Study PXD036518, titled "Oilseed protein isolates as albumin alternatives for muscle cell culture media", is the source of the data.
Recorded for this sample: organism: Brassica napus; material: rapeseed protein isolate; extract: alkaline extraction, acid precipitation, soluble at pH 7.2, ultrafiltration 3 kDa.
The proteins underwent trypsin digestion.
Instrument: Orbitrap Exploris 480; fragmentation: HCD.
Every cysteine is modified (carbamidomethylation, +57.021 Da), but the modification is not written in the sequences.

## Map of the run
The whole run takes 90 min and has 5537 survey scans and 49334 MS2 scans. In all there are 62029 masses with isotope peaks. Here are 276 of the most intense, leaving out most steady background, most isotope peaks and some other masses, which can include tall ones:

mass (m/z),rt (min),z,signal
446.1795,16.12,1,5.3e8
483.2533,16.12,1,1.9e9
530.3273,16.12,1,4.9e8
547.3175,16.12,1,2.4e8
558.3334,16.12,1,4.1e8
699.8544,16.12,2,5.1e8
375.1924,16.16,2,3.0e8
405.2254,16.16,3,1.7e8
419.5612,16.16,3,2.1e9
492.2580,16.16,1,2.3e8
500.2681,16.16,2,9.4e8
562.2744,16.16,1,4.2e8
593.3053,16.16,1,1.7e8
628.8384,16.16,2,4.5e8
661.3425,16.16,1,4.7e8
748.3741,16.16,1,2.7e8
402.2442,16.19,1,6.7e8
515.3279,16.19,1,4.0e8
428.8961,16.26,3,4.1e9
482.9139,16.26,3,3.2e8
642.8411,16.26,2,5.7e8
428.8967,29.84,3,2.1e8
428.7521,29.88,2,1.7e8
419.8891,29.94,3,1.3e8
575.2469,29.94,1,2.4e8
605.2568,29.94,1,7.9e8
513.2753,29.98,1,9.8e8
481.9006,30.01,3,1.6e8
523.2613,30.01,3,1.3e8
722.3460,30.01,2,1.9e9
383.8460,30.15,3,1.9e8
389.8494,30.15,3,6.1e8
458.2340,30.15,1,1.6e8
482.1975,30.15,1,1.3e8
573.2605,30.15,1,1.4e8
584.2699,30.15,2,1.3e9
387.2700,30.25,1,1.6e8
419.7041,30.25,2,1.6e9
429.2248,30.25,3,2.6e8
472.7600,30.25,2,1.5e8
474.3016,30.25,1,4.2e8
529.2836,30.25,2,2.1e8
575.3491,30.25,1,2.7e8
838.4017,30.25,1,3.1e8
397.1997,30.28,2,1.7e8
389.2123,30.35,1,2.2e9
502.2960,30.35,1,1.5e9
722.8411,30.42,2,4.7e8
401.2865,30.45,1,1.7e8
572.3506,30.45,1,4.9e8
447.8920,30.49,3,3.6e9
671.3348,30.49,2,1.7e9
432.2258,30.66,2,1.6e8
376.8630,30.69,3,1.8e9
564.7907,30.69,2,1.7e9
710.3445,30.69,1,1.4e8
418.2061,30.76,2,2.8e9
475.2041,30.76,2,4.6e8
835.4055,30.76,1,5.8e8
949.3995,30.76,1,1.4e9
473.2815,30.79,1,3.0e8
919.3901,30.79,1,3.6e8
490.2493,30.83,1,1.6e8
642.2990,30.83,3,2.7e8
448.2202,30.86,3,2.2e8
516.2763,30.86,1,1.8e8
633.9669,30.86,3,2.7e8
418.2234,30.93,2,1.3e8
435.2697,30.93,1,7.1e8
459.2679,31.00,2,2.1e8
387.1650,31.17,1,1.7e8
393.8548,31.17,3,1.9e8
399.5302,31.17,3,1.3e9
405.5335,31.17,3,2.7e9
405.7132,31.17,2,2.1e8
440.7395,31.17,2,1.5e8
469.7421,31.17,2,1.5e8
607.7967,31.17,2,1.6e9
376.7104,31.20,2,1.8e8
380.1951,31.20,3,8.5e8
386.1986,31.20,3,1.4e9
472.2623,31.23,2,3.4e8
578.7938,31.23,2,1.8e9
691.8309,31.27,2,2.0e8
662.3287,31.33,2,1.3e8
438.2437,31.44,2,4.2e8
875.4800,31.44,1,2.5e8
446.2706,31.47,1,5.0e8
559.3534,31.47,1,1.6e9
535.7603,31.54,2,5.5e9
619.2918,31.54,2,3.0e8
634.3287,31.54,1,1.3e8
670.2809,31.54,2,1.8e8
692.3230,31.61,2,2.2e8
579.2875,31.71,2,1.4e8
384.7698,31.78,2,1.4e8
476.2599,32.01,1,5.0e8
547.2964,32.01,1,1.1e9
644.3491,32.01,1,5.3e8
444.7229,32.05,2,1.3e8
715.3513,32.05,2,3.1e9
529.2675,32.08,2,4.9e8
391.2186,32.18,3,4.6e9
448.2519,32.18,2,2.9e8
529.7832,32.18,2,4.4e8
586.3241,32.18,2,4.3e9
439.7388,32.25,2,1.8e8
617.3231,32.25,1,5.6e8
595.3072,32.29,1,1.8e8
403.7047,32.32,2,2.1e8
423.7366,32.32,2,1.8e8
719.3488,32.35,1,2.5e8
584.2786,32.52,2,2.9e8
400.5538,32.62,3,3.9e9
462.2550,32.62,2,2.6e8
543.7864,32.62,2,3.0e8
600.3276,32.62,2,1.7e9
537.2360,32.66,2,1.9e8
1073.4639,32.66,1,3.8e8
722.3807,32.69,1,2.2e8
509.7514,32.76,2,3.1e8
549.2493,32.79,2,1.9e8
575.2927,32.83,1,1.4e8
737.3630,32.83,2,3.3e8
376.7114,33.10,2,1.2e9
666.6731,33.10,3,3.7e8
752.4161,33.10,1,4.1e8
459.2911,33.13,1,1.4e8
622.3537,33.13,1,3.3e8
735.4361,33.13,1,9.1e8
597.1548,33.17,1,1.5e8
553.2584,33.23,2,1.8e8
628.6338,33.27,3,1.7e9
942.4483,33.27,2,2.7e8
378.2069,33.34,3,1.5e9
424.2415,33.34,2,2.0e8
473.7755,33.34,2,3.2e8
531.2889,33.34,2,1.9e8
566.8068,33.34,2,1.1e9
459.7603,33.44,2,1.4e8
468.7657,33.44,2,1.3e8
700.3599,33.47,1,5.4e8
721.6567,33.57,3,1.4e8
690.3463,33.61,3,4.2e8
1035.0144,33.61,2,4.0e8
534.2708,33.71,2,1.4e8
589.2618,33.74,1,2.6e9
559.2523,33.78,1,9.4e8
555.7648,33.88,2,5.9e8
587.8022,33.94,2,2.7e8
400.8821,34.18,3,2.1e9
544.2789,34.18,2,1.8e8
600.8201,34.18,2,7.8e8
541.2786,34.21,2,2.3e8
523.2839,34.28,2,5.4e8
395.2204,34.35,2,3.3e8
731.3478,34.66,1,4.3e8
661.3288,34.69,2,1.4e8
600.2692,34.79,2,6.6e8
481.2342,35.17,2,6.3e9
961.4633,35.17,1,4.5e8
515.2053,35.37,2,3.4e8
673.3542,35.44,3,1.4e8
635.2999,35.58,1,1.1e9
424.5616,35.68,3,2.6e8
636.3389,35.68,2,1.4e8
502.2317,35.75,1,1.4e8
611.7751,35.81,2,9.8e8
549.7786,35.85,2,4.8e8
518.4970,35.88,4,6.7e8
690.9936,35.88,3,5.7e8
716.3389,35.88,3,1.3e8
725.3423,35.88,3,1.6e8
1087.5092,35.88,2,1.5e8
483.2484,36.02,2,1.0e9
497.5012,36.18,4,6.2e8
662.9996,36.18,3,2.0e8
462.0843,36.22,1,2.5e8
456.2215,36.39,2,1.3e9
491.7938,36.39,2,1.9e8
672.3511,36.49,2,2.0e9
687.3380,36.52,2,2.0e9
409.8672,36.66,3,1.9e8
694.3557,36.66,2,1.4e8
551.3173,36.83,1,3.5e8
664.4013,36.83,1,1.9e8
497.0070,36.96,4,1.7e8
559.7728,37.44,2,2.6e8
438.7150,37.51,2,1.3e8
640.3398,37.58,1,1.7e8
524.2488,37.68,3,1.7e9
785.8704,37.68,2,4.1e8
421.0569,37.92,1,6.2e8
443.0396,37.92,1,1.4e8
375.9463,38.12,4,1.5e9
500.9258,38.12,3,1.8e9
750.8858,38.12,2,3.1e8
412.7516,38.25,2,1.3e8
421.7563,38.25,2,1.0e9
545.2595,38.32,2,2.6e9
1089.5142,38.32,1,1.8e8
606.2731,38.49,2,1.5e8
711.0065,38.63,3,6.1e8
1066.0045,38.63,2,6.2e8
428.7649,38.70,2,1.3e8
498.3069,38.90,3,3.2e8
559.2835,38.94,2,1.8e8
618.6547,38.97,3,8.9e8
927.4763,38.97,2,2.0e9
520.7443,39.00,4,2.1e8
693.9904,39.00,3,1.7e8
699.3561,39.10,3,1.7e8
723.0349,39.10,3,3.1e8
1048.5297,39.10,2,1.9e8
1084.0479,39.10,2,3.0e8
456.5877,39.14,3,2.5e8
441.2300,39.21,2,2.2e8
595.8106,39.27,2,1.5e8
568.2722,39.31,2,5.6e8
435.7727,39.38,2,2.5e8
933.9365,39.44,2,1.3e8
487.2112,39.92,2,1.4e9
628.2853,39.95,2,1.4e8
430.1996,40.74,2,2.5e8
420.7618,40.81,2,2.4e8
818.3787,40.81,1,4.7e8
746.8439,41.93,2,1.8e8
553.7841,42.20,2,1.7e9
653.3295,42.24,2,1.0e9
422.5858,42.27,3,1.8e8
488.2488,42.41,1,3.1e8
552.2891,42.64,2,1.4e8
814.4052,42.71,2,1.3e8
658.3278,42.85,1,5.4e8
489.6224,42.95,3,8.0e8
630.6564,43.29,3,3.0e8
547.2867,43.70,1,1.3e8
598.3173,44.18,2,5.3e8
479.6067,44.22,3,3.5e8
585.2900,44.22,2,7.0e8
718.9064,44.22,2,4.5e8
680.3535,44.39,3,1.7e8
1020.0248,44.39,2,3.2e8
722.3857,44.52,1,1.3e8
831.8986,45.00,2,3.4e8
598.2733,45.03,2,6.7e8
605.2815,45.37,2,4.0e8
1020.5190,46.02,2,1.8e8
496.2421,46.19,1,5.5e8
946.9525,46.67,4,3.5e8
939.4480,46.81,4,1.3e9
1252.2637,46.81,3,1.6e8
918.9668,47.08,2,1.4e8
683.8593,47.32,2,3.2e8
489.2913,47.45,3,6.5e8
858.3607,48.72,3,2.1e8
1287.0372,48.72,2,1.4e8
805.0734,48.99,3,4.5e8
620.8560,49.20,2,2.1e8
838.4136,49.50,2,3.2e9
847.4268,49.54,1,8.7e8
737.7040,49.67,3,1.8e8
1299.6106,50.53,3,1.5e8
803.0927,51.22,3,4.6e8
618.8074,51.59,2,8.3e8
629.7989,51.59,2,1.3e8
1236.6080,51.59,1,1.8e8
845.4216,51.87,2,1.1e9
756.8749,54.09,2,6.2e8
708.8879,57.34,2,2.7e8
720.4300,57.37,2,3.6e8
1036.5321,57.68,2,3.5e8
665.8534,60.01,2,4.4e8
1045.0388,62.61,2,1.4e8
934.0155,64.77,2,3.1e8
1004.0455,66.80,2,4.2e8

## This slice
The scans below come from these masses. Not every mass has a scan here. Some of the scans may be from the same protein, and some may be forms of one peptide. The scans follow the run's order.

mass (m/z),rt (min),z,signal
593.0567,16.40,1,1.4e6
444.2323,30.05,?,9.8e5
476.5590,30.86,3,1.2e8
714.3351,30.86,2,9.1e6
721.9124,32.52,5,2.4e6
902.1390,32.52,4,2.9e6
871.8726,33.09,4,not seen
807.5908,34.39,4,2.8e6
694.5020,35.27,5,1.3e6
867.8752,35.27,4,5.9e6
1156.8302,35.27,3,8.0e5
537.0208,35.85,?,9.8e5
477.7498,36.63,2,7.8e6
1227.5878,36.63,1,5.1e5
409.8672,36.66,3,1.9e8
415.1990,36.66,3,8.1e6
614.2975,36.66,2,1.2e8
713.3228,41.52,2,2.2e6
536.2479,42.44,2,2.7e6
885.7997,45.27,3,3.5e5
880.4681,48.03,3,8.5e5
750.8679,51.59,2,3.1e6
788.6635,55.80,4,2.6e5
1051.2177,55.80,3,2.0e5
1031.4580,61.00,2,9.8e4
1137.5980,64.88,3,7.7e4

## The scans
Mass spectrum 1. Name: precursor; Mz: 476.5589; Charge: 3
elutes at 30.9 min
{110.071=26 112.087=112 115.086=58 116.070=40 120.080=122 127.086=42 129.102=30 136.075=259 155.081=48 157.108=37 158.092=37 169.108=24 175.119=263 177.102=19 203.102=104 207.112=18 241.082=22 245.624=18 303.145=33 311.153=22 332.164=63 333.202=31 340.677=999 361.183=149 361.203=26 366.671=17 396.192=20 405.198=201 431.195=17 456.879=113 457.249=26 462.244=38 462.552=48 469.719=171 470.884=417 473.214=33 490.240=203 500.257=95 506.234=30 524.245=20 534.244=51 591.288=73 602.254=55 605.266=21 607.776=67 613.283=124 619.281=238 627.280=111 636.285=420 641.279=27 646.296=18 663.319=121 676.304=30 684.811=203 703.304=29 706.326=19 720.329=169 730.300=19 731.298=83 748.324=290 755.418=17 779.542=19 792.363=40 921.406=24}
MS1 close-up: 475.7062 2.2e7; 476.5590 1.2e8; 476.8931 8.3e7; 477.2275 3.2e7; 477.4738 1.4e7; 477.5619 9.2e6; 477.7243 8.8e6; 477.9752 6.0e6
Shortlist:
* RGFEEEYRGER | 0.99
From: hypothetical protein (DARMORV10_A04P32280.1, A0A817BAE9)
Ion assignments: 340.677 y5++, 636.285 y10++, 470.884 parent-NH3+++, 748.324 b6, 175.119 y1, 136.075 immonium Y, 619.281 b5, 490.240 b4, 405.198 y6++, 469.719 y7++, 720.329 a6, 361.183 y3, 120.080 immonium F, 663.319 y5-NH3, 112.087 immonium R-NH3, 627.280 b10++, 500.257 y4-NH3, 731.298 b6-NH3, 591.288 a5, 607.776 y9++, 332.164 y5-NH3++, 602.254 b5-NH3, 534.244 b8++, 792.363 y6-NH3, 462.244 a4, 158.092 y1-NH3, 157.108 y1-H2O, 473.214 b4-NH3, 333.202 a3, 506.234 int. EYRG, 921.406 y7-NH3, 396.192 y6-H2O++, 245.624 b4++

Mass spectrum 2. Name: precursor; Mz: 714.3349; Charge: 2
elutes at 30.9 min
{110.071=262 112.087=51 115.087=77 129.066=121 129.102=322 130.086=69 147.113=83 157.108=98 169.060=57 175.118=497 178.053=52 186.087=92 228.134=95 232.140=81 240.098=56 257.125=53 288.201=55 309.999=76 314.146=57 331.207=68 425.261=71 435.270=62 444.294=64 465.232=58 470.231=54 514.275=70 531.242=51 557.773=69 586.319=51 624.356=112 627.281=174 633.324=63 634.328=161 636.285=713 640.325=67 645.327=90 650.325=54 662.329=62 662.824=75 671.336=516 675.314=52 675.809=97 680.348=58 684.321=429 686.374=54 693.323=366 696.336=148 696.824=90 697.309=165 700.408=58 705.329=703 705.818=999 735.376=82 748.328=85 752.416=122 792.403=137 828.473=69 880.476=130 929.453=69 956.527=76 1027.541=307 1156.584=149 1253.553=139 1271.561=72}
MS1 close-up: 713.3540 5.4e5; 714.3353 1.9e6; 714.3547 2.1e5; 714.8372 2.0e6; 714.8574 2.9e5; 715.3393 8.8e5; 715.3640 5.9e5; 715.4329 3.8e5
Same neutral mass as scan 1, in a different charge state and at about the same time. Shared peaks include that scan's b6, b10++, y1 and y10++.
Shortlist:
* RGFEEEYRGER | 0.85
From: hypothetical protein (DARMORV10_A04P32280.1, A0A817BAE9)
Ion assignments: 705.818 parent-NH3++, 636.285 y10++, 705.329 parent-H2O++, 175.118 y1, 627.281 b10++, 1253.553 b10, 157.108 y1-H2O, 748.328 b6, 1271.561 y10, 662.329 y5-H2O, 680.348 y5, 112.087 immonium R-NH3

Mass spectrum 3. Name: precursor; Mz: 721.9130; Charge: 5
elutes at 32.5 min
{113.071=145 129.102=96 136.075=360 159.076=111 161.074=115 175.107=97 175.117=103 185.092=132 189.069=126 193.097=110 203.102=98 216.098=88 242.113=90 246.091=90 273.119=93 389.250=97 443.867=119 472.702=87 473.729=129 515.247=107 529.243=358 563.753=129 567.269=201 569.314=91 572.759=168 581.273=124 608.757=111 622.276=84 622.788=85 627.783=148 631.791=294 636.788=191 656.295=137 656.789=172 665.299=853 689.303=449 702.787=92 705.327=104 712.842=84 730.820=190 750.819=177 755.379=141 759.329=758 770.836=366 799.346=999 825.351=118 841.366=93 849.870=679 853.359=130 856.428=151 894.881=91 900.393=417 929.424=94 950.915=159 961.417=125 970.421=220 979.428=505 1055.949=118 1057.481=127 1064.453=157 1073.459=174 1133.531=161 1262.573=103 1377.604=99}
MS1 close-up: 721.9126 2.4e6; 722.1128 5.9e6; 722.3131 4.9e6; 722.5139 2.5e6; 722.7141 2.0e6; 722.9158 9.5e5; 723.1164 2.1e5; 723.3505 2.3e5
Shortlist:
* LPGHHDQSGQSQGMGMGTTTGYDEGGYTGERHEK | 0.99
From: hypothetical protein (DARMORV10_A09P10080.1, A0A816NPL7)
Ion assignments: 799.346 y14++, 665.299 b13++, 759.329 b15++, 849.870 y15++, 979.428 y18++, 689.303 y12++, 900.393 y16++, 770.836 y13++, 136.075 immonium Y, 529.243 b10++, 631.791 y11++, 970.421 y18-H2O++, 567.269 y10++, 636.788 b12++, 730.820 b14++, 750.819 b15-NH3++, 1073.459 y20++, 656.789 b13-NH3++, 572.759 b11++, 1133.531 y10, 950.915 y17++, 1064.453 y20-H2O++, 856.428 y7, 627.783 b12-H2O++, 755.379 y6, 656.295 b13-H2O++, 185.092 int. TT-H2O, 853.359 b17++, 563.753 b11-H2O++, 1057.481 b10, 189.069 int. GM, 443.867 b13+++, 161.074 int. GM-CO, 159.076 int. GT, 1262.573 y11, 1377.604 y12, 203.102 int. TT, 175.107 int. TT-CO, 129.102 y1-H2O, 929.424 b9, 273.119 int. QSG, 894.881 b18-H2O++, 569.314 y4, 246.091 int. GMG, 216.098 int. QS, 622.788 y11-H2O++

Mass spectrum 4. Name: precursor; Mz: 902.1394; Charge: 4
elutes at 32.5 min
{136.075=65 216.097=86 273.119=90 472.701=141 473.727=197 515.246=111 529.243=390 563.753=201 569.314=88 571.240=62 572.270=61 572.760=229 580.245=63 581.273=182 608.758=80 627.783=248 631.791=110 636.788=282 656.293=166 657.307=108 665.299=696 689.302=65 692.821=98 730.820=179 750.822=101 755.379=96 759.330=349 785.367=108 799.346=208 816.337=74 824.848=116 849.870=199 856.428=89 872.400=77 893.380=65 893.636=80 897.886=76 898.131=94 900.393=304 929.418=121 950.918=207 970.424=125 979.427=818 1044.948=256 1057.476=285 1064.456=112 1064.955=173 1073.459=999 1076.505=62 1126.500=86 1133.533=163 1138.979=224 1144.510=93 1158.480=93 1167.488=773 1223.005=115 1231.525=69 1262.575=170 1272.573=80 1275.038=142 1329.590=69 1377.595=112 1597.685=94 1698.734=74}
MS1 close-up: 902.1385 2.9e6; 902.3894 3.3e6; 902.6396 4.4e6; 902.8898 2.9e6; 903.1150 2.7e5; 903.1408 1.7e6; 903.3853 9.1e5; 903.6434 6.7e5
Same neutral mass as scan 3, in a different charge state and at about the same time. The peaks in common include scan 3's y12, y12++, y14++, y15++, y16++, y17++, y18++ and y20++.
Shortlist:
* LPGHHDQSGQSQGMGMGTTTGYDEGGYTGERHEK | 0.99
From: hypothetical protein (DARMORV10_A09P10080.1, A0A816NPL7)
Ion assignments: 1073.459 y20++, 979.427 y18++, 1167.488 y22++, 665.299 b13++, 529.243 b10++, 759.330 b15++, 900.393 y16++, 1057.476 b10, 636.788 b12++, 1044.948 y19++, 627.783 b12-H2O++, 572.760 b11++, 1138.979 y21++, 799.346 y14++, 950.918 y17++, 563.753 b11-H2O++, 849.870 y15++, 730.820 b14++, 1064.955 y20-NH3++, 1262.575 y11, 656.293 b13-H2O++, 1133.533 y10, 1275.038 y24++, 970.424 y18-H2O++, 929.418 b9, 824.848 b16++, 1223.005 y23-NH3++, 1064.456 y20-H2O++, 1377.595 y12, 631.791 y11++, 657.307 b6, 785.367 b7, 750.822 b15-NH3++, 755.379 y6, 898.131 parent-NH3++++ isotope, 1597.685 y14, 1158.480 y22-H2O++, 1144.510 b11, 273.119 int. QSG, 856.428 y7, 569.314 y4, 1126.500 b11-H2O, 216.097 int. QS, 1272.573 b12, 872.400 b8, 897.886 parent-NH3++++, 816.337 b16-NH3++, 1698.734 y15, 1329.590 b13, 1231.525 y23++, 689.302 y12++, 136.075 immonium Y, 1076.505 y9

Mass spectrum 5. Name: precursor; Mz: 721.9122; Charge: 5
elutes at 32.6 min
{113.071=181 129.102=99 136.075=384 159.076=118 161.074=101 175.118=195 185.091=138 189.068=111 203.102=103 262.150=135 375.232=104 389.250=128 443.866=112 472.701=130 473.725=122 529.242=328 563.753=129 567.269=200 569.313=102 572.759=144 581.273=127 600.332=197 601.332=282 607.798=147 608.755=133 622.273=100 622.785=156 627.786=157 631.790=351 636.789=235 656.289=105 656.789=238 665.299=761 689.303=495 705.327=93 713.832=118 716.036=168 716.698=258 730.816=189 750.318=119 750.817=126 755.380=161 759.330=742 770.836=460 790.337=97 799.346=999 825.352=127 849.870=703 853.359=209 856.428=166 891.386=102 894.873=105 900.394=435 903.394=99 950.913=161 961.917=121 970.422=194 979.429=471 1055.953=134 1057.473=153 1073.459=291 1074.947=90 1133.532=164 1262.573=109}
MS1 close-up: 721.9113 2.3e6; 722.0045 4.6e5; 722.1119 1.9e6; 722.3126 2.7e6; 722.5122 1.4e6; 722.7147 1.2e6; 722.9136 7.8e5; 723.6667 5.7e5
The same neutral mass as scan 4, at another charge and at about the same time. Shared peaks include scan 4's y11++, y12++, y14++, y15++, y16++, y17++, y18++ and y20++.
Shortlist:
* LPGHHDQSGQSQGMGMGTTTGYDEGGYTGERHEK | 0.99
From: hypothetical protein (DARMORV10_A09P10080.1, A0A816NPL7)
Ion assignments: 799.346 y14++, 665.299 b13++, 759.330 b15++, 849.870 y15++, 689.303 y12++, 979.429 y18++, 770.836 y13++, 900.394 y16++, 136.075 immonium Y, 631.790 y11++, 529.242 b10++, 1073.459 y20++, 656.789 b13-NH3++, 636.789 b12++, 853.359 b17++, 567.269 y10++, 970.422 y18-H2O++, 730.816 b14++, 856.428 y7, 1133.532 y10, 950.913 y17++, 755.380 y6, 627.786 b12-H2O++, 622.785 y11-H2O++, 1057.473 b10, 572.759 b11++, 185.091 int. TT-H2O, 563.753 b11-H2O++, 750.817 b15-NH3++, 750.318 b15-H2O++, 159.076 int. GT, 443.866 b13+++, 189.068 int. GM, 1262.573 y11, 894.873 b18-H2O++, 656.289 b13-H2O++, 203.102 int. TT, 569.313 y4, 891.386 y16-H2O++, 161.074 int. GM-CO, 129.102 y1-H2O, 790.337 y14-H2O++

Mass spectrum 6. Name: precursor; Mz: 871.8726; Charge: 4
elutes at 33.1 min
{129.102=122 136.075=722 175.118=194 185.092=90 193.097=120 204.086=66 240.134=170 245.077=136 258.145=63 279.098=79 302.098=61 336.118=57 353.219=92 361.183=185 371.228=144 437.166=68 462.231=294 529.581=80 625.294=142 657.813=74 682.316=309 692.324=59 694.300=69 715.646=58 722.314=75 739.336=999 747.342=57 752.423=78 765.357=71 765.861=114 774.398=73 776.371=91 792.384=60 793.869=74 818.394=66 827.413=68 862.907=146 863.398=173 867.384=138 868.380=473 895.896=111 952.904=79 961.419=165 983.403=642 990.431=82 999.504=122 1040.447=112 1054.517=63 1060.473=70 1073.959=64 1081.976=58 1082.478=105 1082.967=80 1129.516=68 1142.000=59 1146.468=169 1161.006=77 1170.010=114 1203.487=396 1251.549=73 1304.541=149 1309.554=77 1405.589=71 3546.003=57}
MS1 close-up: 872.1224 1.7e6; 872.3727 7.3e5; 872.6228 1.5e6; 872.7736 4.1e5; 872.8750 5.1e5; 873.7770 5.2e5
Shortlist:
* EKLPGHHDQSGQSQGM[Oxidation]GMGTTTGYDEGGYTGER | 0.98
From: hypothetical protein (DARMORV10_A09P10080.1, A0A816NPL7)
Ion assignments: 739.336 y7, 136.075 immonium Y, 983.403 y9, 868.380 y8, 1203.487 y11, 682.316 y6, 462.231 y4, 175.118 y1, 361.183 y3, 240.134 b2-H2O, 1146.468 y10, 961.419 b18++, 1304.541 y12, 371.228 b3, 625.294 y5, 867.384 b16++, 245.077 int. DE, 765.861 b14++ isotope, 1170.010 b23++, 1040.447 b20++, 895.896 b17++, 1082.478 b21-H2O++ isotope, 353.219 b3-H2O, 529.581 b15+++, 279.098 int. YD, 952.904 b18-NH3++, 1161.006 b23-H2O++, 722.314 y7-NH3, 657.813 b12++, 793.869 b15++, 1251.549 b24++, 1405.589 y13, 765.357 b14++, 437.166 int. TGYD, 258.145 b2, 302.098 int. DEG, 692.324 b13-H2O++, 1081.976 b21-H2O++, 336.118 int. GYD

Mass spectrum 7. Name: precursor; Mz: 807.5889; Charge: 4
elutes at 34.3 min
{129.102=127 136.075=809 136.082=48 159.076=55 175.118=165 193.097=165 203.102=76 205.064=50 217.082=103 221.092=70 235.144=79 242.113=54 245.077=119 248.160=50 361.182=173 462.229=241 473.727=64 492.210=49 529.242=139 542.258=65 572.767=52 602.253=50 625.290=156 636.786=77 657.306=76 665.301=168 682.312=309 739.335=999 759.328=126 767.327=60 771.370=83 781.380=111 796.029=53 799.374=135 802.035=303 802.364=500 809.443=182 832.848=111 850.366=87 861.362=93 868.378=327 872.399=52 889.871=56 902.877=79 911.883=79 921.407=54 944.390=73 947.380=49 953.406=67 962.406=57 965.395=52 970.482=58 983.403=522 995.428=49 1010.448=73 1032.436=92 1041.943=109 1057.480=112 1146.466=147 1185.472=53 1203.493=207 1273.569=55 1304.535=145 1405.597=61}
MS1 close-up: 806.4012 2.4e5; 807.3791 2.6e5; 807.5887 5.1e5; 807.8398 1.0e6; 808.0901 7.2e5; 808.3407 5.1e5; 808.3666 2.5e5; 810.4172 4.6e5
Against scan 6, this peptide measures about 257.13 Da lighter. Recurring here: that scan's y6, y7, y8, y9, y10, y11, y12 and y13. Shifted by that mass, divided by the ion's charge: that scan's b12++ to 529.242 (b10++ here), b14++ to 636.786 (b12++ here), b15++ to 665.301 (b13++ here), b18++ to 832.848 (b16++ here), b20++ to 911.883 (b18++ here).
Shortlist:
* LPGHHDQSGQSQGMGM[Oxidation]GTTTGYDEGGYTGER | 0.60
* LPGHHDQSGQSQGM[Oxidation]GMGTTTGYDEGGYTGER | 0.40
Localization is not certain.
From: hypothetical protein (DARMORV10_A09P10080.1, A0A816NPL7)
Ion assignments for the leading candidate: 739.335 y7, 136.075 immonium Y, 983.403 y9, 868.378 y8, 682.312 y6, 462.229 y4, 1203.493 y11, 361.182 y3, 665.301 b13++, 175.118 y1, 193.097 int. GY-CO, 625.290 y5, 1146.466 y10, 1304.535 y12, 529.242 b10++, 759.328 b15++, 245.077 int. DE, 1057.480 b10, 832.848 b16++, 217.082 int. DE-CO, 861.362 b17++, 1032.436 b21-H2O++, 850.366 y8-H2O, 902.877 b18-H2O++, 911.883 b18++, 636.786 b12++, 203.102 int. TT, 657.306 b6, 221.092 int. GY, 953.406 b19-H2O++, 1405.597 y13, 962.406 b19++, 159.076 int. GT, 1185.472 y11-H2O, 965.395 y9-H2O, 872.399 b8, 205.064 int. GM[Oxidation], 602.253 y11++, 492.210 y9++

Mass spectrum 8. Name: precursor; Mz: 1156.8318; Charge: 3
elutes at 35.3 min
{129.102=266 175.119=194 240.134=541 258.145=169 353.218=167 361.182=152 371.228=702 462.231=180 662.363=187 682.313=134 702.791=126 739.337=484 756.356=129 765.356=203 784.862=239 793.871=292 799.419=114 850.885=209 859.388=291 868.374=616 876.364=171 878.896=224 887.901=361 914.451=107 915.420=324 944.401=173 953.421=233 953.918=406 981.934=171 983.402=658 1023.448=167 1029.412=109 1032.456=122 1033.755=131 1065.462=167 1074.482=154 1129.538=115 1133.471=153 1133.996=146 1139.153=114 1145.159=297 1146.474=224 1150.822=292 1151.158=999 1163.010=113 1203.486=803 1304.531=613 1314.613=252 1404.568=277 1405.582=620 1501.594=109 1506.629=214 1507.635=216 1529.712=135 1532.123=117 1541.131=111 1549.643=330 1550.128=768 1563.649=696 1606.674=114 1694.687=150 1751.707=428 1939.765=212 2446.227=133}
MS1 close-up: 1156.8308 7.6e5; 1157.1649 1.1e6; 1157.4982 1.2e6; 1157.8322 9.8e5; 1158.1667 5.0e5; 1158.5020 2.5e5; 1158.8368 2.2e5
Compared with scan 6, the neutral mass is about 15.99 Da lighter. Shared peaks include that scan's y6, y7, y8, y9, y10, y11, y12 and y13. Shifted by that mass, divided by the ion's charge: that scan's b16++ to 859.388, b17++ to 887.901, b18++ to 953.421, b20++ to 1032.456.
Shortlist:
* EKLPGHHDQSGQSQGMGMGTTTGYDEGGYTGER | 0.99
From: hypothetical protein (DARMORV10_A09P10080.1, A0A816NPL7)
Ion assignments: 1151.158 parent-NH3+++, 1203.486 y11, 371.228 b3, 1563.649 y15, 983.402 y9, 1405.582 y13, 868.374 y8, 1304.531 y12, 240.134 b2-H2O, 739.337 y7, 1751.707 y17, 953.918 b18++ isotope, 887.901 b17++, 1549.643 y30++, 1150.822 parent-H2O+++, 793.871 b15++, 859.388 b16++, 1314.613 b12, 784.862 b15-H2O++, 953.421 b18++, 1146.474 y10, 878.896 b17-H2O++, 1507.635 y14 isotope, 1506.629 y14, 1939.765 y19, 850.885 b16-NH3++, 765.356 b14++, 175.119 y1, 662.363 b6, 462.231 y4, 944.401 b18-H2O++, 876.364 y17++, 981.934 b19++, 258.145 b2, 353.218 b3-H2O, 1023.448 b20-H2O++, 1074.482 b21-NH3++, 1133.471 y22-NH3++, 361.182 y3, 1694.687 y16, 1529.712 b14, 682.313 y6, 756.356 b14-H2O++, 1032.456 b20++, 1129.538 b10, 799.419 b7, 1541.131 y30-NH3++, 914.451 b8

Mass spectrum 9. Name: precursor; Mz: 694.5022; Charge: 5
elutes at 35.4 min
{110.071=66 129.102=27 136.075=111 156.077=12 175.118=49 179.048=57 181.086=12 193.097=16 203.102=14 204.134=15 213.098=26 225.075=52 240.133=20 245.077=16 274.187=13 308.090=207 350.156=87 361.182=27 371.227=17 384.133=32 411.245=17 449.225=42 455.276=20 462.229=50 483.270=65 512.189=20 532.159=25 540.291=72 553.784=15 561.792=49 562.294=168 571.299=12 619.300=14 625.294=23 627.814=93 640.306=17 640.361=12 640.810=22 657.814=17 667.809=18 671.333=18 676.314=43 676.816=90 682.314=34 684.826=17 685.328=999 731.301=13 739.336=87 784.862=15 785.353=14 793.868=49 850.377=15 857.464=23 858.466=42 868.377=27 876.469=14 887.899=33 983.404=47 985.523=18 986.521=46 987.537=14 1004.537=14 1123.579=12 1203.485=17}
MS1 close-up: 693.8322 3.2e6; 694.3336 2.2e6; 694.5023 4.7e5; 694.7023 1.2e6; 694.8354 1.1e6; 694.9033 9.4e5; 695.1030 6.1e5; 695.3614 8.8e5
Same neutral mass as scan 8, at another charge and at about the same time. The peaks in common include scan 8's y1, y3, y4, y6, y7, y8, y9 and y11.
Shortlist:
* EKLPGHHDQSGQSQGMGMGTTTGYDEGGYTGER | 0.90
From: hypothetical protein (DARMORV10_A09P10080.1, A0A816NPL7)
Ion assignments: 136.075 immonium Y, 739.336 y7, 110.071 immonium H, 462.229 y4, 793.868 b15++, 175.118 y1, 983.404 y9, 682.314 y6, 887.899 b17++, 868.377 y8, 361.182 y3, 625.294 y5, 240.133 b2-H2O, 1203.485 y11, 371.227 b3, 657.814 b12++, 784.862 b15-H2O++, 785.353 b15-NH3++

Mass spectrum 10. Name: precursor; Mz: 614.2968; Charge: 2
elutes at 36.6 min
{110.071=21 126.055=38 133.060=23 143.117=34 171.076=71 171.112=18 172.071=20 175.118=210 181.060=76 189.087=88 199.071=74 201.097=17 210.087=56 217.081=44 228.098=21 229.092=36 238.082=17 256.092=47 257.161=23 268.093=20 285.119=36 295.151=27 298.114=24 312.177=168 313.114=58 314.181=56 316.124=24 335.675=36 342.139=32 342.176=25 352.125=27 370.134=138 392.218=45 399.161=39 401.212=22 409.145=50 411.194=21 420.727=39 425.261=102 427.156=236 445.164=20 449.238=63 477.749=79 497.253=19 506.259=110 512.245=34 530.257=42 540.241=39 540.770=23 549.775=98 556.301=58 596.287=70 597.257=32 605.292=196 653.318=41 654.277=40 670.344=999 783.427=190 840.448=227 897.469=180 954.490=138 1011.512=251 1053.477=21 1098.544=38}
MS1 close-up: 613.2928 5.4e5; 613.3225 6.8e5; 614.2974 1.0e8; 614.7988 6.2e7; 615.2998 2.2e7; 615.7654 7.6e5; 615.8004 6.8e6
Shortlist:
* ESGGGGLGGMLHR | 0.99
From: hypothetical protein (DARMORV10_A09P10080.1, A0A816NPL7)
Ion assignments: 670.344 y6, 1011.512 y11, 427.156 b6-H2O, 840.448 y8, 175.118 y1, 605.292 parent-H2O++, 783.427 y7, 897.469 y9, 312.177 y2, 370.134 b5-H2O, 954.490 y10, 506.259 y11++, 425.261 y3, 549.775 y12++, 189.087 a2, 477.749 y10++, 199.071 b2-H2O, 449.238 y9++, 556.301 y4, 313.114 b4-H2O, 256.092 b3-H2O, 392.218 y7++, 217.081 b2, 653.318 y6-NH3, 654.277 b9-H2O, 540.241 b7-H2O, 420.727 y8++, 1098.544 y12, 229.092 int. GGGG, 335.675 y6++, 143.117 int. GL-CO, 597.257 b8-H2O, 295.151 y2-NH3, 540.770 y12-H2O++, 110.071 immonium H, 1053.477 b12, 445.164 b6, 172.071 int. GGG, 171.112 int. GL

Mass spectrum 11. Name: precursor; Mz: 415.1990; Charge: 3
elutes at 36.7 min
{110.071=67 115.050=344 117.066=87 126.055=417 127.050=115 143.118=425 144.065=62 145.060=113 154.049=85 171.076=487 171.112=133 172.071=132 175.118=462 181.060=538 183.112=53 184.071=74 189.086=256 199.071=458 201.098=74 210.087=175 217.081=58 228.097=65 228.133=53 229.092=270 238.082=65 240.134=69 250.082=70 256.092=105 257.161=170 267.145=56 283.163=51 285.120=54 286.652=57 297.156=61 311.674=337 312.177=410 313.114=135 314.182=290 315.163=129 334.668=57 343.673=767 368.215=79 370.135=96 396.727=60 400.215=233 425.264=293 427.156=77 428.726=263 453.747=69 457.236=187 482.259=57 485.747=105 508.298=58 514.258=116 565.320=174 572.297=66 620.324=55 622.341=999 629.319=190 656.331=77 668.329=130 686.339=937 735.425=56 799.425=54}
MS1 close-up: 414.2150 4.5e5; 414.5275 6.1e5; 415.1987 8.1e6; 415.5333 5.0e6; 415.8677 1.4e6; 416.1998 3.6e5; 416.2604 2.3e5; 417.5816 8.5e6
Against scan 10, the neutral mass is about 16.00 Da heavier. Shared peaks include that scan's b2, y1, y2 and y3. Moved by the same mass, divided by the ion's charge: scan 10's y4 to 572.297, y6 to 686.339, y6++ to 343.673, y7 to 799.425, y7++ to 400.215.
Shortlist:
* ESGGGGLGGM[Oxidation]LHR | 0.99
From: hypothetical protein (DARMORV10_A09P10080.1, A0A816NPL7)
Ion assignments: 622.341 y6-CH4SO, 686.339 y6, 343.673 y6++, 175.118 y1, 199.071 b2-H2O, 143.118 int. GL-CO, 312.177 y2, 115.050 int. GG, 311.674 y6-CH4SO++, 425.264 y3, 229.092 int. GGGG, 428.726 y8++, 189.086 a2, 400.215 y7++, 629.319 y5, 457.236 y9++, 565.320 y5-CH4SO, 313.114 b4-H2O, 171.112 int. GL, 172.071 int. GGG, 315.163 y5++, 514.258 y11++, 127.050 int. SG-H2O, 145.060 int. SG, 256.092 b3-H2O, 485.747 y10++, 370.135 b5-H2O, 117.066 int. SG-CO, 368.215 y7-CH4SO++, 427.156 b6-H2O, 453.747 y10-CH4SO++, 110.071 immonium H, 572.297 y4, 396.727 y8-CH4SO++, 508.298 y4-CH4SO, 217.081 b2, 482.259 y11-CH4SO++, 286.652 y4++, 735.425 y7-CH4SO, 799.425 y7, 228.133 int. GGL, 283.163 y5-CH4SO++

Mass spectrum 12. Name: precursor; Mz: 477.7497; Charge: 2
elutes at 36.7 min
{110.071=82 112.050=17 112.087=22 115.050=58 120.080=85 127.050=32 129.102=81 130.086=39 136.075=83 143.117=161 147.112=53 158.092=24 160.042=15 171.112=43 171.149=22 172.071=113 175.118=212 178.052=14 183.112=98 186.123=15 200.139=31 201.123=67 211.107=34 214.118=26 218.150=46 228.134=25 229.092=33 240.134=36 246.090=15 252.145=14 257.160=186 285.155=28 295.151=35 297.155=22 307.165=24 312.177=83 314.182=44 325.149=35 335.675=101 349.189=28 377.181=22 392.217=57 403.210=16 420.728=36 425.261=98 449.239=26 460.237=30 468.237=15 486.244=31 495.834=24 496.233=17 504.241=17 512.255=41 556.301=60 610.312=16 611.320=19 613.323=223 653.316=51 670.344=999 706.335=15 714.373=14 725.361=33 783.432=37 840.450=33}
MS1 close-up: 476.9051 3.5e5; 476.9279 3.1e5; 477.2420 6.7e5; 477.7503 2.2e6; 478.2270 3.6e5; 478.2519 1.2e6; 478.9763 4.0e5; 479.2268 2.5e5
Relative to scan 10, this peptide measures about 273.09 Da lighter. The peaks in common include that scan's y4, y6, y6++, y7, y7++, y8, y8++ and y9++. Moved by the same mass: scan 10's b6 to 172.071 (b3 here).
Shortlist:
* GGGLGGMLHR | 0.99
From: hypothetical protein (DARMORV10_A09P10080.1, A0A816NPL7)
Ion assignments: 670.344 y6, 613.323 y5, 175.118 y1, 257.160 a4, 143.117 int. GL-CO, 172.071 b3, 335.675 y6++, 425.261 y3, 312.177 y2, 110.071 immonium H, 556.301 y4, 115.050 b2, 392.217 y7++, 653.316 y6-NH3, 171.112 int. GL, 783.432 y7, 420.728 y8++, 295.151 y2-NH3, 840.450 y8, 285.155 b4, 449.239 y9++, 228.134 int. GGL, 158.092 y1-NH3, 307.165 y5++, 112.087 immonium R-NH3, 246.090 int. GGM

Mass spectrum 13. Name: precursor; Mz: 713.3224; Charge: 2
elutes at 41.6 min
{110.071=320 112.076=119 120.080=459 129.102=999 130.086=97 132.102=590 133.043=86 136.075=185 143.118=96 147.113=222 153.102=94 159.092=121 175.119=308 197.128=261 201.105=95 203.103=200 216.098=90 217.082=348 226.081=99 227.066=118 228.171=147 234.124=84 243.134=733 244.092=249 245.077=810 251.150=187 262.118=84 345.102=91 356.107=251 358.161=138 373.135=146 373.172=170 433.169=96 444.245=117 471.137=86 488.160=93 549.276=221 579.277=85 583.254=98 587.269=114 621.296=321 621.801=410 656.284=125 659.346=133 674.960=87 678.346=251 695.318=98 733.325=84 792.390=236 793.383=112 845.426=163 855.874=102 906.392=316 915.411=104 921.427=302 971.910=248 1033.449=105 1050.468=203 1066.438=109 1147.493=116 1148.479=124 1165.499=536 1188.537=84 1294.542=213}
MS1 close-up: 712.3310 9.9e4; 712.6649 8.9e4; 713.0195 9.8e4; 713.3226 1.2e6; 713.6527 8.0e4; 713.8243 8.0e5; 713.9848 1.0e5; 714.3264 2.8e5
Shortlist:
* VKDTSFNEEDEL | 0.99
From: hypothetical protein (DARMORV10_C03P48910.1, A0A816I6M6)
Ion assignments: 243.134 y2-H2O, 132.102 y1, 1165.499 b10, 120.080 immonium F, 921.427 b8, 678.346 b6, 792.390 b7, 1294.542 b11, 1050.468 b9, 228.171 b2, 373.135 int. NEE, 358.161 y3-H2O, 1148.479 b10-NH3, 444.245 b4, 1147.493 b10-H2O, 1033.449 b9-NH3, 583.254 b10++, 488.160 int. NEED

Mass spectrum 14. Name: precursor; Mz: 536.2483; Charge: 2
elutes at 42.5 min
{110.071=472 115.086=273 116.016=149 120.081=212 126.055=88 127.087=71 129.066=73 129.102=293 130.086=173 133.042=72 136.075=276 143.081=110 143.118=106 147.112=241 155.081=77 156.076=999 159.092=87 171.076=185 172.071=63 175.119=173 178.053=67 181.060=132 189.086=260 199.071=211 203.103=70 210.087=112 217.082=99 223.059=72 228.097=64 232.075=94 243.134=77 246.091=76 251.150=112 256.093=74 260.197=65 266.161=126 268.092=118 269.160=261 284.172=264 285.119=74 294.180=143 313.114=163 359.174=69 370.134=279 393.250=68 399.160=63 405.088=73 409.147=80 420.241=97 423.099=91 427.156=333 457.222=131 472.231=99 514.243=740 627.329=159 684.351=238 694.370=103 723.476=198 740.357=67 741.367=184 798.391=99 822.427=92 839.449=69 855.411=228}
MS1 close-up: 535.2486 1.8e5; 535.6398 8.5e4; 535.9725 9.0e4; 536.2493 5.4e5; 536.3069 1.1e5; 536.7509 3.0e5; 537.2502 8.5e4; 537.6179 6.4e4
Relative to scan 10, the neutral mass is about 156.10 Da lighter. The peaks in common include scan 10's b2. Moved by the same mass: that scan's y2 to 156.076 (y1 here), y3 to 269.160 (y2 here), y6 to 514.243 (y5 here), y7 to 627.329 (y6 here), y8 to 684.351 (y7 here).
Shortlist:
* ESGGGGLGGMLH | 0.99
From: hypothetical protein (DARMORV10_A09P10080.1, A0A816NPL7)
Ion assignments: 156.076 y1, 514.243 y5, 110.071 immonium H, 427.156 b6-H2O, 370.134 b5-H2O, 269.160 y2, 189.086 a2, 684.351 y7, 855.411 y10, 199.071 b2-H2O, 741.367 y8, 313.114 b4-H2O, 627.329 y6, 457.222 y4, 251.150 y2-H2O, 798.391 y9, 217.082 b2, 246.091 int. GGM, 256.093 b3-H2O, 359.174 int. LGGM, 172.071 int. GGG

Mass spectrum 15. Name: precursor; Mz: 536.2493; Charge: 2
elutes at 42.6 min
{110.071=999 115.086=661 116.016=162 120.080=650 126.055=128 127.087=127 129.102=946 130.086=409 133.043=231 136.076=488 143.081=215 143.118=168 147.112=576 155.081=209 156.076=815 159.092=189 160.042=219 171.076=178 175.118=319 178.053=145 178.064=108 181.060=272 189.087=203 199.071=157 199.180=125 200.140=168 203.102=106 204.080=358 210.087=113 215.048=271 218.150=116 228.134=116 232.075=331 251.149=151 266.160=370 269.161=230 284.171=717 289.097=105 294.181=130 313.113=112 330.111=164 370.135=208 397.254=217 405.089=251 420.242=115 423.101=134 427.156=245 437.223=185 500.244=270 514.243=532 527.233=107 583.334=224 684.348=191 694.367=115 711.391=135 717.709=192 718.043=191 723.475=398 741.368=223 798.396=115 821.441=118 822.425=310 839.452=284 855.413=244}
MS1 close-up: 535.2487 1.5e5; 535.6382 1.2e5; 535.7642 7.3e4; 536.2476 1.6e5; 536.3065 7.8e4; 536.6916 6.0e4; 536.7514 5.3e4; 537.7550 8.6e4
Same precursor as scan 14 and at about the same time. The peaks in common include that scan's y1, y2, y5, y7, y8, y9 and y10.
Shortlist:
* ESGGGGLGGMLH | 0.99
From: hypothetical protein (DARMORV10_A09P10080.1, A0A816NPL7)
Ion assignments: 110.071 immonium H, 156.076 y1, 514.243 y5, 427.156 b6-H2O, 855.413 y10, 269.161 y2, 741.368 y8, 370.135 b5-H2O, 189.087 a2, 684.348 y7, 199.071 b2-H2O, 251.149 y2-H2O, 228.134 int. GGL, 798.396 y9, 313.113 b4-H2O

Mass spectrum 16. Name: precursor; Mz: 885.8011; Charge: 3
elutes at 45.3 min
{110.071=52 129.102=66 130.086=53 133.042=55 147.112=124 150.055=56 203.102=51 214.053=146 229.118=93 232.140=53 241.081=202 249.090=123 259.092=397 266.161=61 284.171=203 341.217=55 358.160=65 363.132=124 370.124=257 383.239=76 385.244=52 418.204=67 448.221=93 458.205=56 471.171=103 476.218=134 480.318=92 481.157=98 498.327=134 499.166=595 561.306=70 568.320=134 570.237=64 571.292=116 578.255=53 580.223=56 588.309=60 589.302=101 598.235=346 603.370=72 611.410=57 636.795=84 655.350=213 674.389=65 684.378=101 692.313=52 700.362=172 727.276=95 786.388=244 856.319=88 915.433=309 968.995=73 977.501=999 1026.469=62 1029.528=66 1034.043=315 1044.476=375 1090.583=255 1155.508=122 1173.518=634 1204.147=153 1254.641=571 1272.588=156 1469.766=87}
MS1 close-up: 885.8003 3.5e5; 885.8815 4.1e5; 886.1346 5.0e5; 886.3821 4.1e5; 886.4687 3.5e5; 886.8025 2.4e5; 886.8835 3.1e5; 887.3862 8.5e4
Shortlist:
* TM[Oxidation]GGILLPSTAQSKPQGGEVVAVGEGR | 0.90
From: Trichome birefringence-like N-terminal domain-containing protein (HID58_008941, A0ABQ8DR46)
Ion assignments: 977.501 y20++, 1254.641 y13, 1034.043 y21++, 1090.583 y22++, 1204.147 y25++, 476.218 b5, 363.132 b4, 249.090 b2, 571.292 b6-H2O, 589.302 b6, 684.378 b7-H2O, 448.221 a5, 1469.766 y15, 968.995 y20-NH3++, 561.306 a6, 418.204 y4, 1029.528 y11, 588.309 y6, 458.205 b5-H2O, 341.217 int. GGIL, 232.140 y2

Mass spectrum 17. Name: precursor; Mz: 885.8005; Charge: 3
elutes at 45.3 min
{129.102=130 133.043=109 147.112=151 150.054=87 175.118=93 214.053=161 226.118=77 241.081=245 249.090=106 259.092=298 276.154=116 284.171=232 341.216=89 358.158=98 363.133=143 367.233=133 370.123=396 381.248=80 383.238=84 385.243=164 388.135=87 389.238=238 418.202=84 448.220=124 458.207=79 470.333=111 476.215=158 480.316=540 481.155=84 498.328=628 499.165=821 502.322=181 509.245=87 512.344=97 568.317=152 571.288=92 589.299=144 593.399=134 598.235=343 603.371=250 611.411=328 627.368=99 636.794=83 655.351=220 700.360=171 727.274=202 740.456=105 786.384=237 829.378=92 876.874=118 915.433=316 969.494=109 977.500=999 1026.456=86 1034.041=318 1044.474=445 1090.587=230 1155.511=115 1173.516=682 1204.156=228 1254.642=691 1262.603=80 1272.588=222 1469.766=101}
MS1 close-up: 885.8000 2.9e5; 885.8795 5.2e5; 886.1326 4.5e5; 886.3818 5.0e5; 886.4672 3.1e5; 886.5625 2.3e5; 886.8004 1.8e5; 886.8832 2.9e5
Same precursor as scan 16 and at about the same time. Recurring here: scan 16's b6, y4, y13, y15, y20++, y21++, y22++ and y25++.
Shortlist:
* TM[Oxidation]GGILLPSTAQSKPQGGEVVAVGEGR | 0.90
From: Trichome birefringence-like N-terminal domain-containing protein (HID58_008941, A0ABQ8DR46)
Ion assignments: 977.500 y20++, 1254.642 y13, 1034.041 y21++, 1090.587 y22++, 1204.156 y25++, 476.215 b5, 589.299 b6, 363.133 b4, 448.220 a5, 249.090 b2, 1469.766 y15, 175.118 y1, 571.288 b6-H2O, 341.216 int. GGIL, 418.202 y4, 458.207 b5-H2O

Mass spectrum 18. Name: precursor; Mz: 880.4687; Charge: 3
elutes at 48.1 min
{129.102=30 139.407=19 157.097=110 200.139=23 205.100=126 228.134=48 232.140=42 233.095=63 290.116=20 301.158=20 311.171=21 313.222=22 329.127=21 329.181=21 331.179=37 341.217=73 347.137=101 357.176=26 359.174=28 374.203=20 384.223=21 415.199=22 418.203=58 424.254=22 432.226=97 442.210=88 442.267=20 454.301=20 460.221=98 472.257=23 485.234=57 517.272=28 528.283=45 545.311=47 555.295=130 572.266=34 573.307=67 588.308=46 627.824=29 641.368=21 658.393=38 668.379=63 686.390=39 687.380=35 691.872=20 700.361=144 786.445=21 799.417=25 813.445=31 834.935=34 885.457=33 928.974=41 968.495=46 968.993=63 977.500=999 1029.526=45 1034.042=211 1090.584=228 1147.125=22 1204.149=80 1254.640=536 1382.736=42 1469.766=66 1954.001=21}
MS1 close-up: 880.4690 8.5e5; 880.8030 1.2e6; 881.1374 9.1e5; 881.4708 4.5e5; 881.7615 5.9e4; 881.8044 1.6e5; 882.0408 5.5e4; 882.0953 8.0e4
Compared with scan 17, the neutral mass is about 16.00 Da lighter. The peaks in common include scan 17's y4, y13, y15, y20++, y21++, y22++ and y25++. Shifted by that mass: that scan's b2 to 233.095, b4 to 347.137, b5 to 460.221, b6 to 573.307.
Shortlist:
* TMGGILLPSTAQSKPQGGEVVAVGEGR | 0.99
From: Trichome birefringence-like N-terminal domain-containing protein (HID58_008941, A0ABQ8DR46)
Ion assignments: 977.500 y20++, 1254.640 y13, 1090.584 y22++, 1034.042 y21++, 555.295 b6-H2O, 205.100 a2, 157.097 int. VG, 347.137 b4, 460.221 b5, 432.226 a5, 442.210 b5-H2O, 1204.149 y25++, 341.217 int. GGIL, 573.307 b6, 1469.766 y15, 968.993 y20-NH3++, 668.379 b7-H2O, 233.095 b2, 418.203 y4, 485.234 int. PSTAQ, 228.134 int. GGI, 545.311 a6, 588.308 y6, 968.495 b20-NH3++, 1029.526 y11, 232.140 y2, 1382.736 y14, 928.974 y19++, 686.390 b7, 658.393 a7, 687.380 y7, 834.935 y17++, 572.266 int. PSTAQS, 885.457 y18++, 129.102 int. VG-CO, 627.824 y13++, 359.174 int. MGGI, 517.272 y5, 357.176 int. PSTA, 799.417 y16++, 1147.125 y23++, 329.127 b4-H2O, 1954.001 y20, 786.445 y8, 691.872 y14++, 290.116 b3

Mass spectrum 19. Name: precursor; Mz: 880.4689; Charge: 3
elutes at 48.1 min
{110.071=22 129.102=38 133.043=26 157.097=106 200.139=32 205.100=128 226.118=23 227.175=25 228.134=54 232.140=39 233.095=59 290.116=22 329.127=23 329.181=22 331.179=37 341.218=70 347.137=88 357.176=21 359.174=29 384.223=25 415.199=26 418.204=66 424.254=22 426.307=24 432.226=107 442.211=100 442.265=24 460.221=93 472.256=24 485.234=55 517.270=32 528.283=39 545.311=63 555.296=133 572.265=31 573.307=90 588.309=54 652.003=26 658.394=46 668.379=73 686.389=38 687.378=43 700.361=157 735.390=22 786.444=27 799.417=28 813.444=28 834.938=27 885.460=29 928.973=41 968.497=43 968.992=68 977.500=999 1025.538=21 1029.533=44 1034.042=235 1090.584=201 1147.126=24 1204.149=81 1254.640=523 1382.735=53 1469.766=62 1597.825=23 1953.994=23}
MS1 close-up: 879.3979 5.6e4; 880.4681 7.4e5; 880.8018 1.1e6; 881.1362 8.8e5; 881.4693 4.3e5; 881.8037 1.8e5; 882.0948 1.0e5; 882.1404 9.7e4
The same precursor as scan 18 and at about the same time. Recurring here: scan 18's y18++, y19++, y20, y20++, y21++, y22++, y23++ and y25++.
Shortlist:
* TMGGILLPSTAQSKPQGGEVVAVGEGR | 0.99
From: Trichome birefringence-like N-terminal domain-containing protein (HID58_008941, A0ABQ8DR46)
Ion assignments: 977.500 y20++, 1254.640 y13, 1034.042 y21++, 1090.584 y22++, 555.296 b6-H2O, 205.100 a2, 432.226 a5, 157.097 int. VG, 442.211 b5-H2O, 460.221 b5, 573.307 b6, 347.137 b4, 1204.149 y25++, 668.379 b7-H2O, 341.218 int. GGIL, 968.992 y20-NH3++, 418.204 y4, 545.311 a6, 1469.766 y15, 233.095 b2, 485.234 int. PSTAQ, 588.309 y6, 228.134 int. GGI, 1382.735 y14, 658.394 a7, 1029.533 y11, 968.497 b20-NH3++, 687.378 y7, 928.973 y19++, 232.140 y2, 686.389 b7, 129.102 int. VG-CO, 517.270 y5, 572.265 int. PSTAQS, 359.174 int. MGGI, 885.460 y18++, 799.417 y16++, 834.938 y17++, 786.444 y8, 227.175 int. IL, 1147.126 y23++, 226.118 int. PQ, 1597.825 y16, 329.127 b4-H2O, 1953.994 y20, 735.390 y15++, 290.116 b3, 1025.538 y21-NH3++, 357.176 int. PSTA

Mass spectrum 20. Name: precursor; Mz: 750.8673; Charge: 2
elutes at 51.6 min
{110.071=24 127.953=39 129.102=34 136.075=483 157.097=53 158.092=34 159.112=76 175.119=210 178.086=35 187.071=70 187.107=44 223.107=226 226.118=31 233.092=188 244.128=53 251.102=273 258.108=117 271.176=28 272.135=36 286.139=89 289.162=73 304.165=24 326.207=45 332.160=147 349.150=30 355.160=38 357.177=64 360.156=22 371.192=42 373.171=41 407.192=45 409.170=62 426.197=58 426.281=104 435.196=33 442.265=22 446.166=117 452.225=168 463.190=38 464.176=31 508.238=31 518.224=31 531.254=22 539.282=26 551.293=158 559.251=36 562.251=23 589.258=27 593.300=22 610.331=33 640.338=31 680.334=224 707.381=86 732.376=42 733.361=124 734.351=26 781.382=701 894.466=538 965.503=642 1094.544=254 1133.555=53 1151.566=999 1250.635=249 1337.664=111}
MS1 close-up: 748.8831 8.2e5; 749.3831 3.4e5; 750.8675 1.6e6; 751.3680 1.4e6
Shortlist:
* YSVGEALTEVYNR | 0.99
From: hypothetical protein (DARMORV10_C03P02640.1, A0A816HYX5)
Ion assignments: 1151.566 y10, 781.382 y6, 965.503 y8, 894.466 y7, 136.075 immonium Y, 251.102 b2, 1094.544 y9, 1250.635 y11, 223.107 a2, 680.334 y5, 175.119 y1, 233.092 b2-H2O, 452.225 y3, 551.293 y4, 332.160 b3-H2O, 258.108 int. GEA, 1337.664 y12, 286.139 int. VGE, 159.112 int. SV-CO, 289.162 y2, 187.071 int. GE, 357.177 int. VGEA, 244.128 int. SVG, 1133.555 y10-H2O, 157.097 int. VG, 407.192 b4, 187.107 int. SV, 371.192 int. GEAL, 373.171 int. SVGE, 272.135 y2-NH3, 129.102 int. VG-CO, 158.092 y1-NH3, 435.196 y3-NH3, 518.224 b5-H2O, 226.118 int. SVG-H2O, 589.258 b6-H2O

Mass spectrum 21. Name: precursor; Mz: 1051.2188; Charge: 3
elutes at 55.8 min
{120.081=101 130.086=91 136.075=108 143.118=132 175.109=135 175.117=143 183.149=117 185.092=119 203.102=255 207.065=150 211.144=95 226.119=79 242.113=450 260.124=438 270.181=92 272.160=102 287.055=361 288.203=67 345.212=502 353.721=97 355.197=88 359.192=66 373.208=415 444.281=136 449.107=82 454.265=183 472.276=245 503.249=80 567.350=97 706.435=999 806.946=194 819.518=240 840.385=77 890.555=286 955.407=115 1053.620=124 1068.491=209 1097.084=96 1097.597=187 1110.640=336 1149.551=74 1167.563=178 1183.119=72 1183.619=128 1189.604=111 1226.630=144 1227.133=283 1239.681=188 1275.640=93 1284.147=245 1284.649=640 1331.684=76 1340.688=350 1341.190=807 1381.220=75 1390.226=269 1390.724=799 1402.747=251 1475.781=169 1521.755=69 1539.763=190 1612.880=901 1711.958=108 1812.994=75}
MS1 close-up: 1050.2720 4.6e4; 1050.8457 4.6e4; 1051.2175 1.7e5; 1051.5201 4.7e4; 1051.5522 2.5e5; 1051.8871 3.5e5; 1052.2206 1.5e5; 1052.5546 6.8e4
Shortlist:
* TTGIVLDSGDGVSHTVPIYEGYALPHAILR | 0.99
From: Actin (A0A0B5JHX6) (or a close relative)
Ion assignments: 706.435 y6, 1612.880 y14, 1390.724 y26++ isotope, 1284.649 y24++ isotope, 345.212 a4, 242.113 b3-H2O, 260.124 b3, 373.208 b4, 1110.640 y10, 890.555 y8, 1227.133 y23++ isotope, 1390.226 y26++, 203.102 b2, 1402.747 y12, 472.276 b5, 1284.147 y24++, 819.518 y7, 806.946 y14++, 1539.763 b16, 1239.681 y11, 454.265 b5-H2O, 1226.630 y23++, 175.117 y1, 444.281 a5, 175.109 a2, 1183.619 y22++ isotope, 1053.620 y9, 185.092 b2-H2O, 183.149 int. PI-CO, 136.075 immonium Y, 1711.958 y15, 272.160 int. TGI, 353.721 y6++, 567.350 b6-H2O, 1097.084 y20++, 211.144 int. PI, 1275.640 y24-NH3++, 270.181 int. GIV, 355.197 b4-H2O, 503.249 int. PIYE, 1381.220 y26-H2O++, 1812.994 y16, 1183.119 y22++, 1521.755 b16-H2O, 288.203 y2

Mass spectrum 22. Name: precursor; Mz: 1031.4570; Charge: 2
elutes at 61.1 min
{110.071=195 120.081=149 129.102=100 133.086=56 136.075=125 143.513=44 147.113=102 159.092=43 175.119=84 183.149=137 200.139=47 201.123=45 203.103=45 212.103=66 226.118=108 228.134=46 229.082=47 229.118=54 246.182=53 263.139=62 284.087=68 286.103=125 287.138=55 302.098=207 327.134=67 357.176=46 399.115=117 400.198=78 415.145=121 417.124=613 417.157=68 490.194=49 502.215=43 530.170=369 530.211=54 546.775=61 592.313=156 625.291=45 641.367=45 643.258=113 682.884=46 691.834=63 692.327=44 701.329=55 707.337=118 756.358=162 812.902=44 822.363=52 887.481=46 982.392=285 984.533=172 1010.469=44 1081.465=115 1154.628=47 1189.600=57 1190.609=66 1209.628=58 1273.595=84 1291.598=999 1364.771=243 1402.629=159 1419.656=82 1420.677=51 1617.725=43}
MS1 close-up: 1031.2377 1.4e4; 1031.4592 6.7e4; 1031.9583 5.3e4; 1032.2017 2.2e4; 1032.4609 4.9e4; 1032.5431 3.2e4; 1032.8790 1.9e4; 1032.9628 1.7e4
Shortlist:
* [Acetyl]-ADGEDIEPLVCDNGTGMVK | 0.90
From: Actin (A0A0B5JHX6) (or a close relative)
Ion assignments: 417.124 int. DGED, 530.170 b5, 302.098 int. DGE, 1402.629 y13-NH3, 592.313 y6, 286.103 b3, 415.145 b4, 643.258 b6, 147.113 y1, 129.102 y1-H2O, 1273.595 y12-NH3, 1419.656 y13, 284.087 int. DGE-H2O, 701.329 y13-H2O++, 246.182 y2, 229.082 b2

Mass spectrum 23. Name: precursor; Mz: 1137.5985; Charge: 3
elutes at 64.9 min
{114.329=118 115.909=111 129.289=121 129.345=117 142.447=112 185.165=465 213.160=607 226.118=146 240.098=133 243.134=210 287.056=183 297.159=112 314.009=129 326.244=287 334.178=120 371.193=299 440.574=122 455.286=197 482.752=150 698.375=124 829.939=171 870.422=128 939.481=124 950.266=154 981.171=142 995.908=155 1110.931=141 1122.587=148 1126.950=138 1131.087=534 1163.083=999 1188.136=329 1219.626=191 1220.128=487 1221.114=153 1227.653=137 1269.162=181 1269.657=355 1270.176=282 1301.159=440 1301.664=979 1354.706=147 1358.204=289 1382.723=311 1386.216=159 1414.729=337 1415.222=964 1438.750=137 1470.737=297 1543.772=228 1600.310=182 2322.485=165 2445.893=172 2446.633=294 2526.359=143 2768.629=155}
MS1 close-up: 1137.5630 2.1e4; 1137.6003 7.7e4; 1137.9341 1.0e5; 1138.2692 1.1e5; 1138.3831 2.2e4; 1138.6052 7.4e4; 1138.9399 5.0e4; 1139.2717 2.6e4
Shortlist:
* CVKPPIIYGDVSRPKPM[Oxidation]TVFWSSTAQSLTK with an M+1 precursor | 0.50
From: a variant or close relative of 5-methyltetrahydropteroyltriglutamate--homocysteine S-methyltransferase (LOC100802039, A0A0R4J5Z8, Glycine max), if the peptide is right
Ion assignments: 1301.664 y23++, 1415.222 y25++ isotope, 1220.128 y22++, 1269.657 y23-CH4SO++, 1414.729 y25++, 1188.136 y22-CH4SO++, 1358.204 y24++, 243.134 b4++, 1354.706 y12, 1438.750 y13-NH3

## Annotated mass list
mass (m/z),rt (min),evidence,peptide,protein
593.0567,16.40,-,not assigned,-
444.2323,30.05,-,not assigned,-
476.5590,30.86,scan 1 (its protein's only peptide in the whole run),RGFEEEYRGER,hypothetical protein (A0A817BAE9) (rests on one peptide)
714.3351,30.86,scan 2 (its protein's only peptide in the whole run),RGFEEEYRGER,hypothetical protein (A0A817BAE9) (rests on one peptide)
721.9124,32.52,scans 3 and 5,LPGHHDQSGQSQGMGMGTTTGYDEGGYTGERHEK,hypothetical protein (A0A816NPL7)
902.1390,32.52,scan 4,LPGHHDQSGQSQGMGMGTTTGYDEGGYTGERHEK,hypothetical protein (A0A816NPL7)
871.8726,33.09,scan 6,EKLPGHHDQSGQSQGM[Oxidation]GMGTTTGYDEGGYTGER,hypothetical protein (A0A816NPL7)
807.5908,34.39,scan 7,LPGHHDQSGQSQGMGM[Oxidation]GTTTGYDEGGYTGER (site uncertain),hypothetical protein (A0A816NPL7)
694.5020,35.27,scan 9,EKLPGHHDQSGQSQGMGMGTTTGYDEGGYTGER,hypothetical protein (A0A816NPL7)
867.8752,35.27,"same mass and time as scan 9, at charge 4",EKLPGHHDQSGQSQGMGMGTTTGYDEGGYTGER,hypothetical protein (A0A816NPL7)
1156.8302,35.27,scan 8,EKLPGHHDQSGQSQGMGMGTTTGYDEGGYTGER,hypothetical protein (A0A816NPL7)
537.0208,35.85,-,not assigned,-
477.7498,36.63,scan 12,GGGLGGMLHR,hypothetical protein (A0A816NPL7)
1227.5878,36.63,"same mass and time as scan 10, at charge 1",ESGGGGLGGMLHR,hypothetical protein (A0A816NPL7)
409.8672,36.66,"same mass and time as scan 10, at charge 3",ESGGGGLGGMLHR,hypothetical protein (A0A816NPL7)
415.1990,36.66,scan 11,ESGGGGLGGM[Oxidation]LHR,hypothetical protein (A0A816NPL7)
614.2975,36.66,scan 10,ESGGGGLGGMLHR,hypothetical protein (A0A816NPL7)
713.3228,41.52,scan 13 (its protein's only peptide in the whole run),VKDTSFNEEDEL,hypothetical protein (A0A816I6M6) (rests on one peptide)
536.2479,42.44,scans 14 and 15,ESGGGGLGGMLH,hypothetical protein (A0A816NPL7)
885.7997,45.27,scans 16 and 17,TM[Oxidation]GGILLPSTAQSKPQGGEVVAVGEGR,Trichome birefringence-like N-terminal domain-containing protein (A0ABQ8DR46)
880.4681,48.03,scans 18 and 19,TMGGILLPSTAQSKPQGGEVVAVGEGR,Trichome birefringence-like N-terminal domain-containing protein (A0ABQ8DR46)
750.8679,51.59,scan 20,YSVGEALTEVYNR,hypothetical protein (A0A816HYX5)
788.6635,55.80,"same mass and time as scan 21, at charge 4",TTGIVLDSGDGVSHTVPIYEGYALPHAILR,Actin (A0A0B5JHX6) (or a close relative)
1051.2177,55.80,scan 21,TTGIVLDSGDGVSHTVPIYEGYALPHAILR,Actin (A0A0B5JHX6) (or a close relative)
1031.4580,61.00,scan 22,[Acetyl]-ADGEDIEPLVCDNGTGMVK,Actin (A0A0B5JHX6) (or a close relative)
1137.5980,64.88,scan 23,CVKPPIIYGDVSRPKPM[Oxidation]TVFWSSTAQSLTK with an M+1 precursor (uncertain),"a variant or close relative of 5-methyltetrahydropteroyltriglutamate--homocysteine S-methyltransferase (A0A0R4J5Z8), if the peptide is right"

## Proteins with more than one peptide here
- Scans 3, 4, 5, 6, 7, 8, 9, 10, 11, 12, 14 and 15: 6 peptides of hypothetical protein (DARMORV10_A09P10080.1, A0A816NPL7). These scans cover residues 86-98 and 127-162 of its 179 residues.
- Scans 21 and 22: 2 peptides of Actin (A0A0B5JHX6). These scans cover residues 2-20 and 150-179 of its 377 residues. Each could also come from a close relative.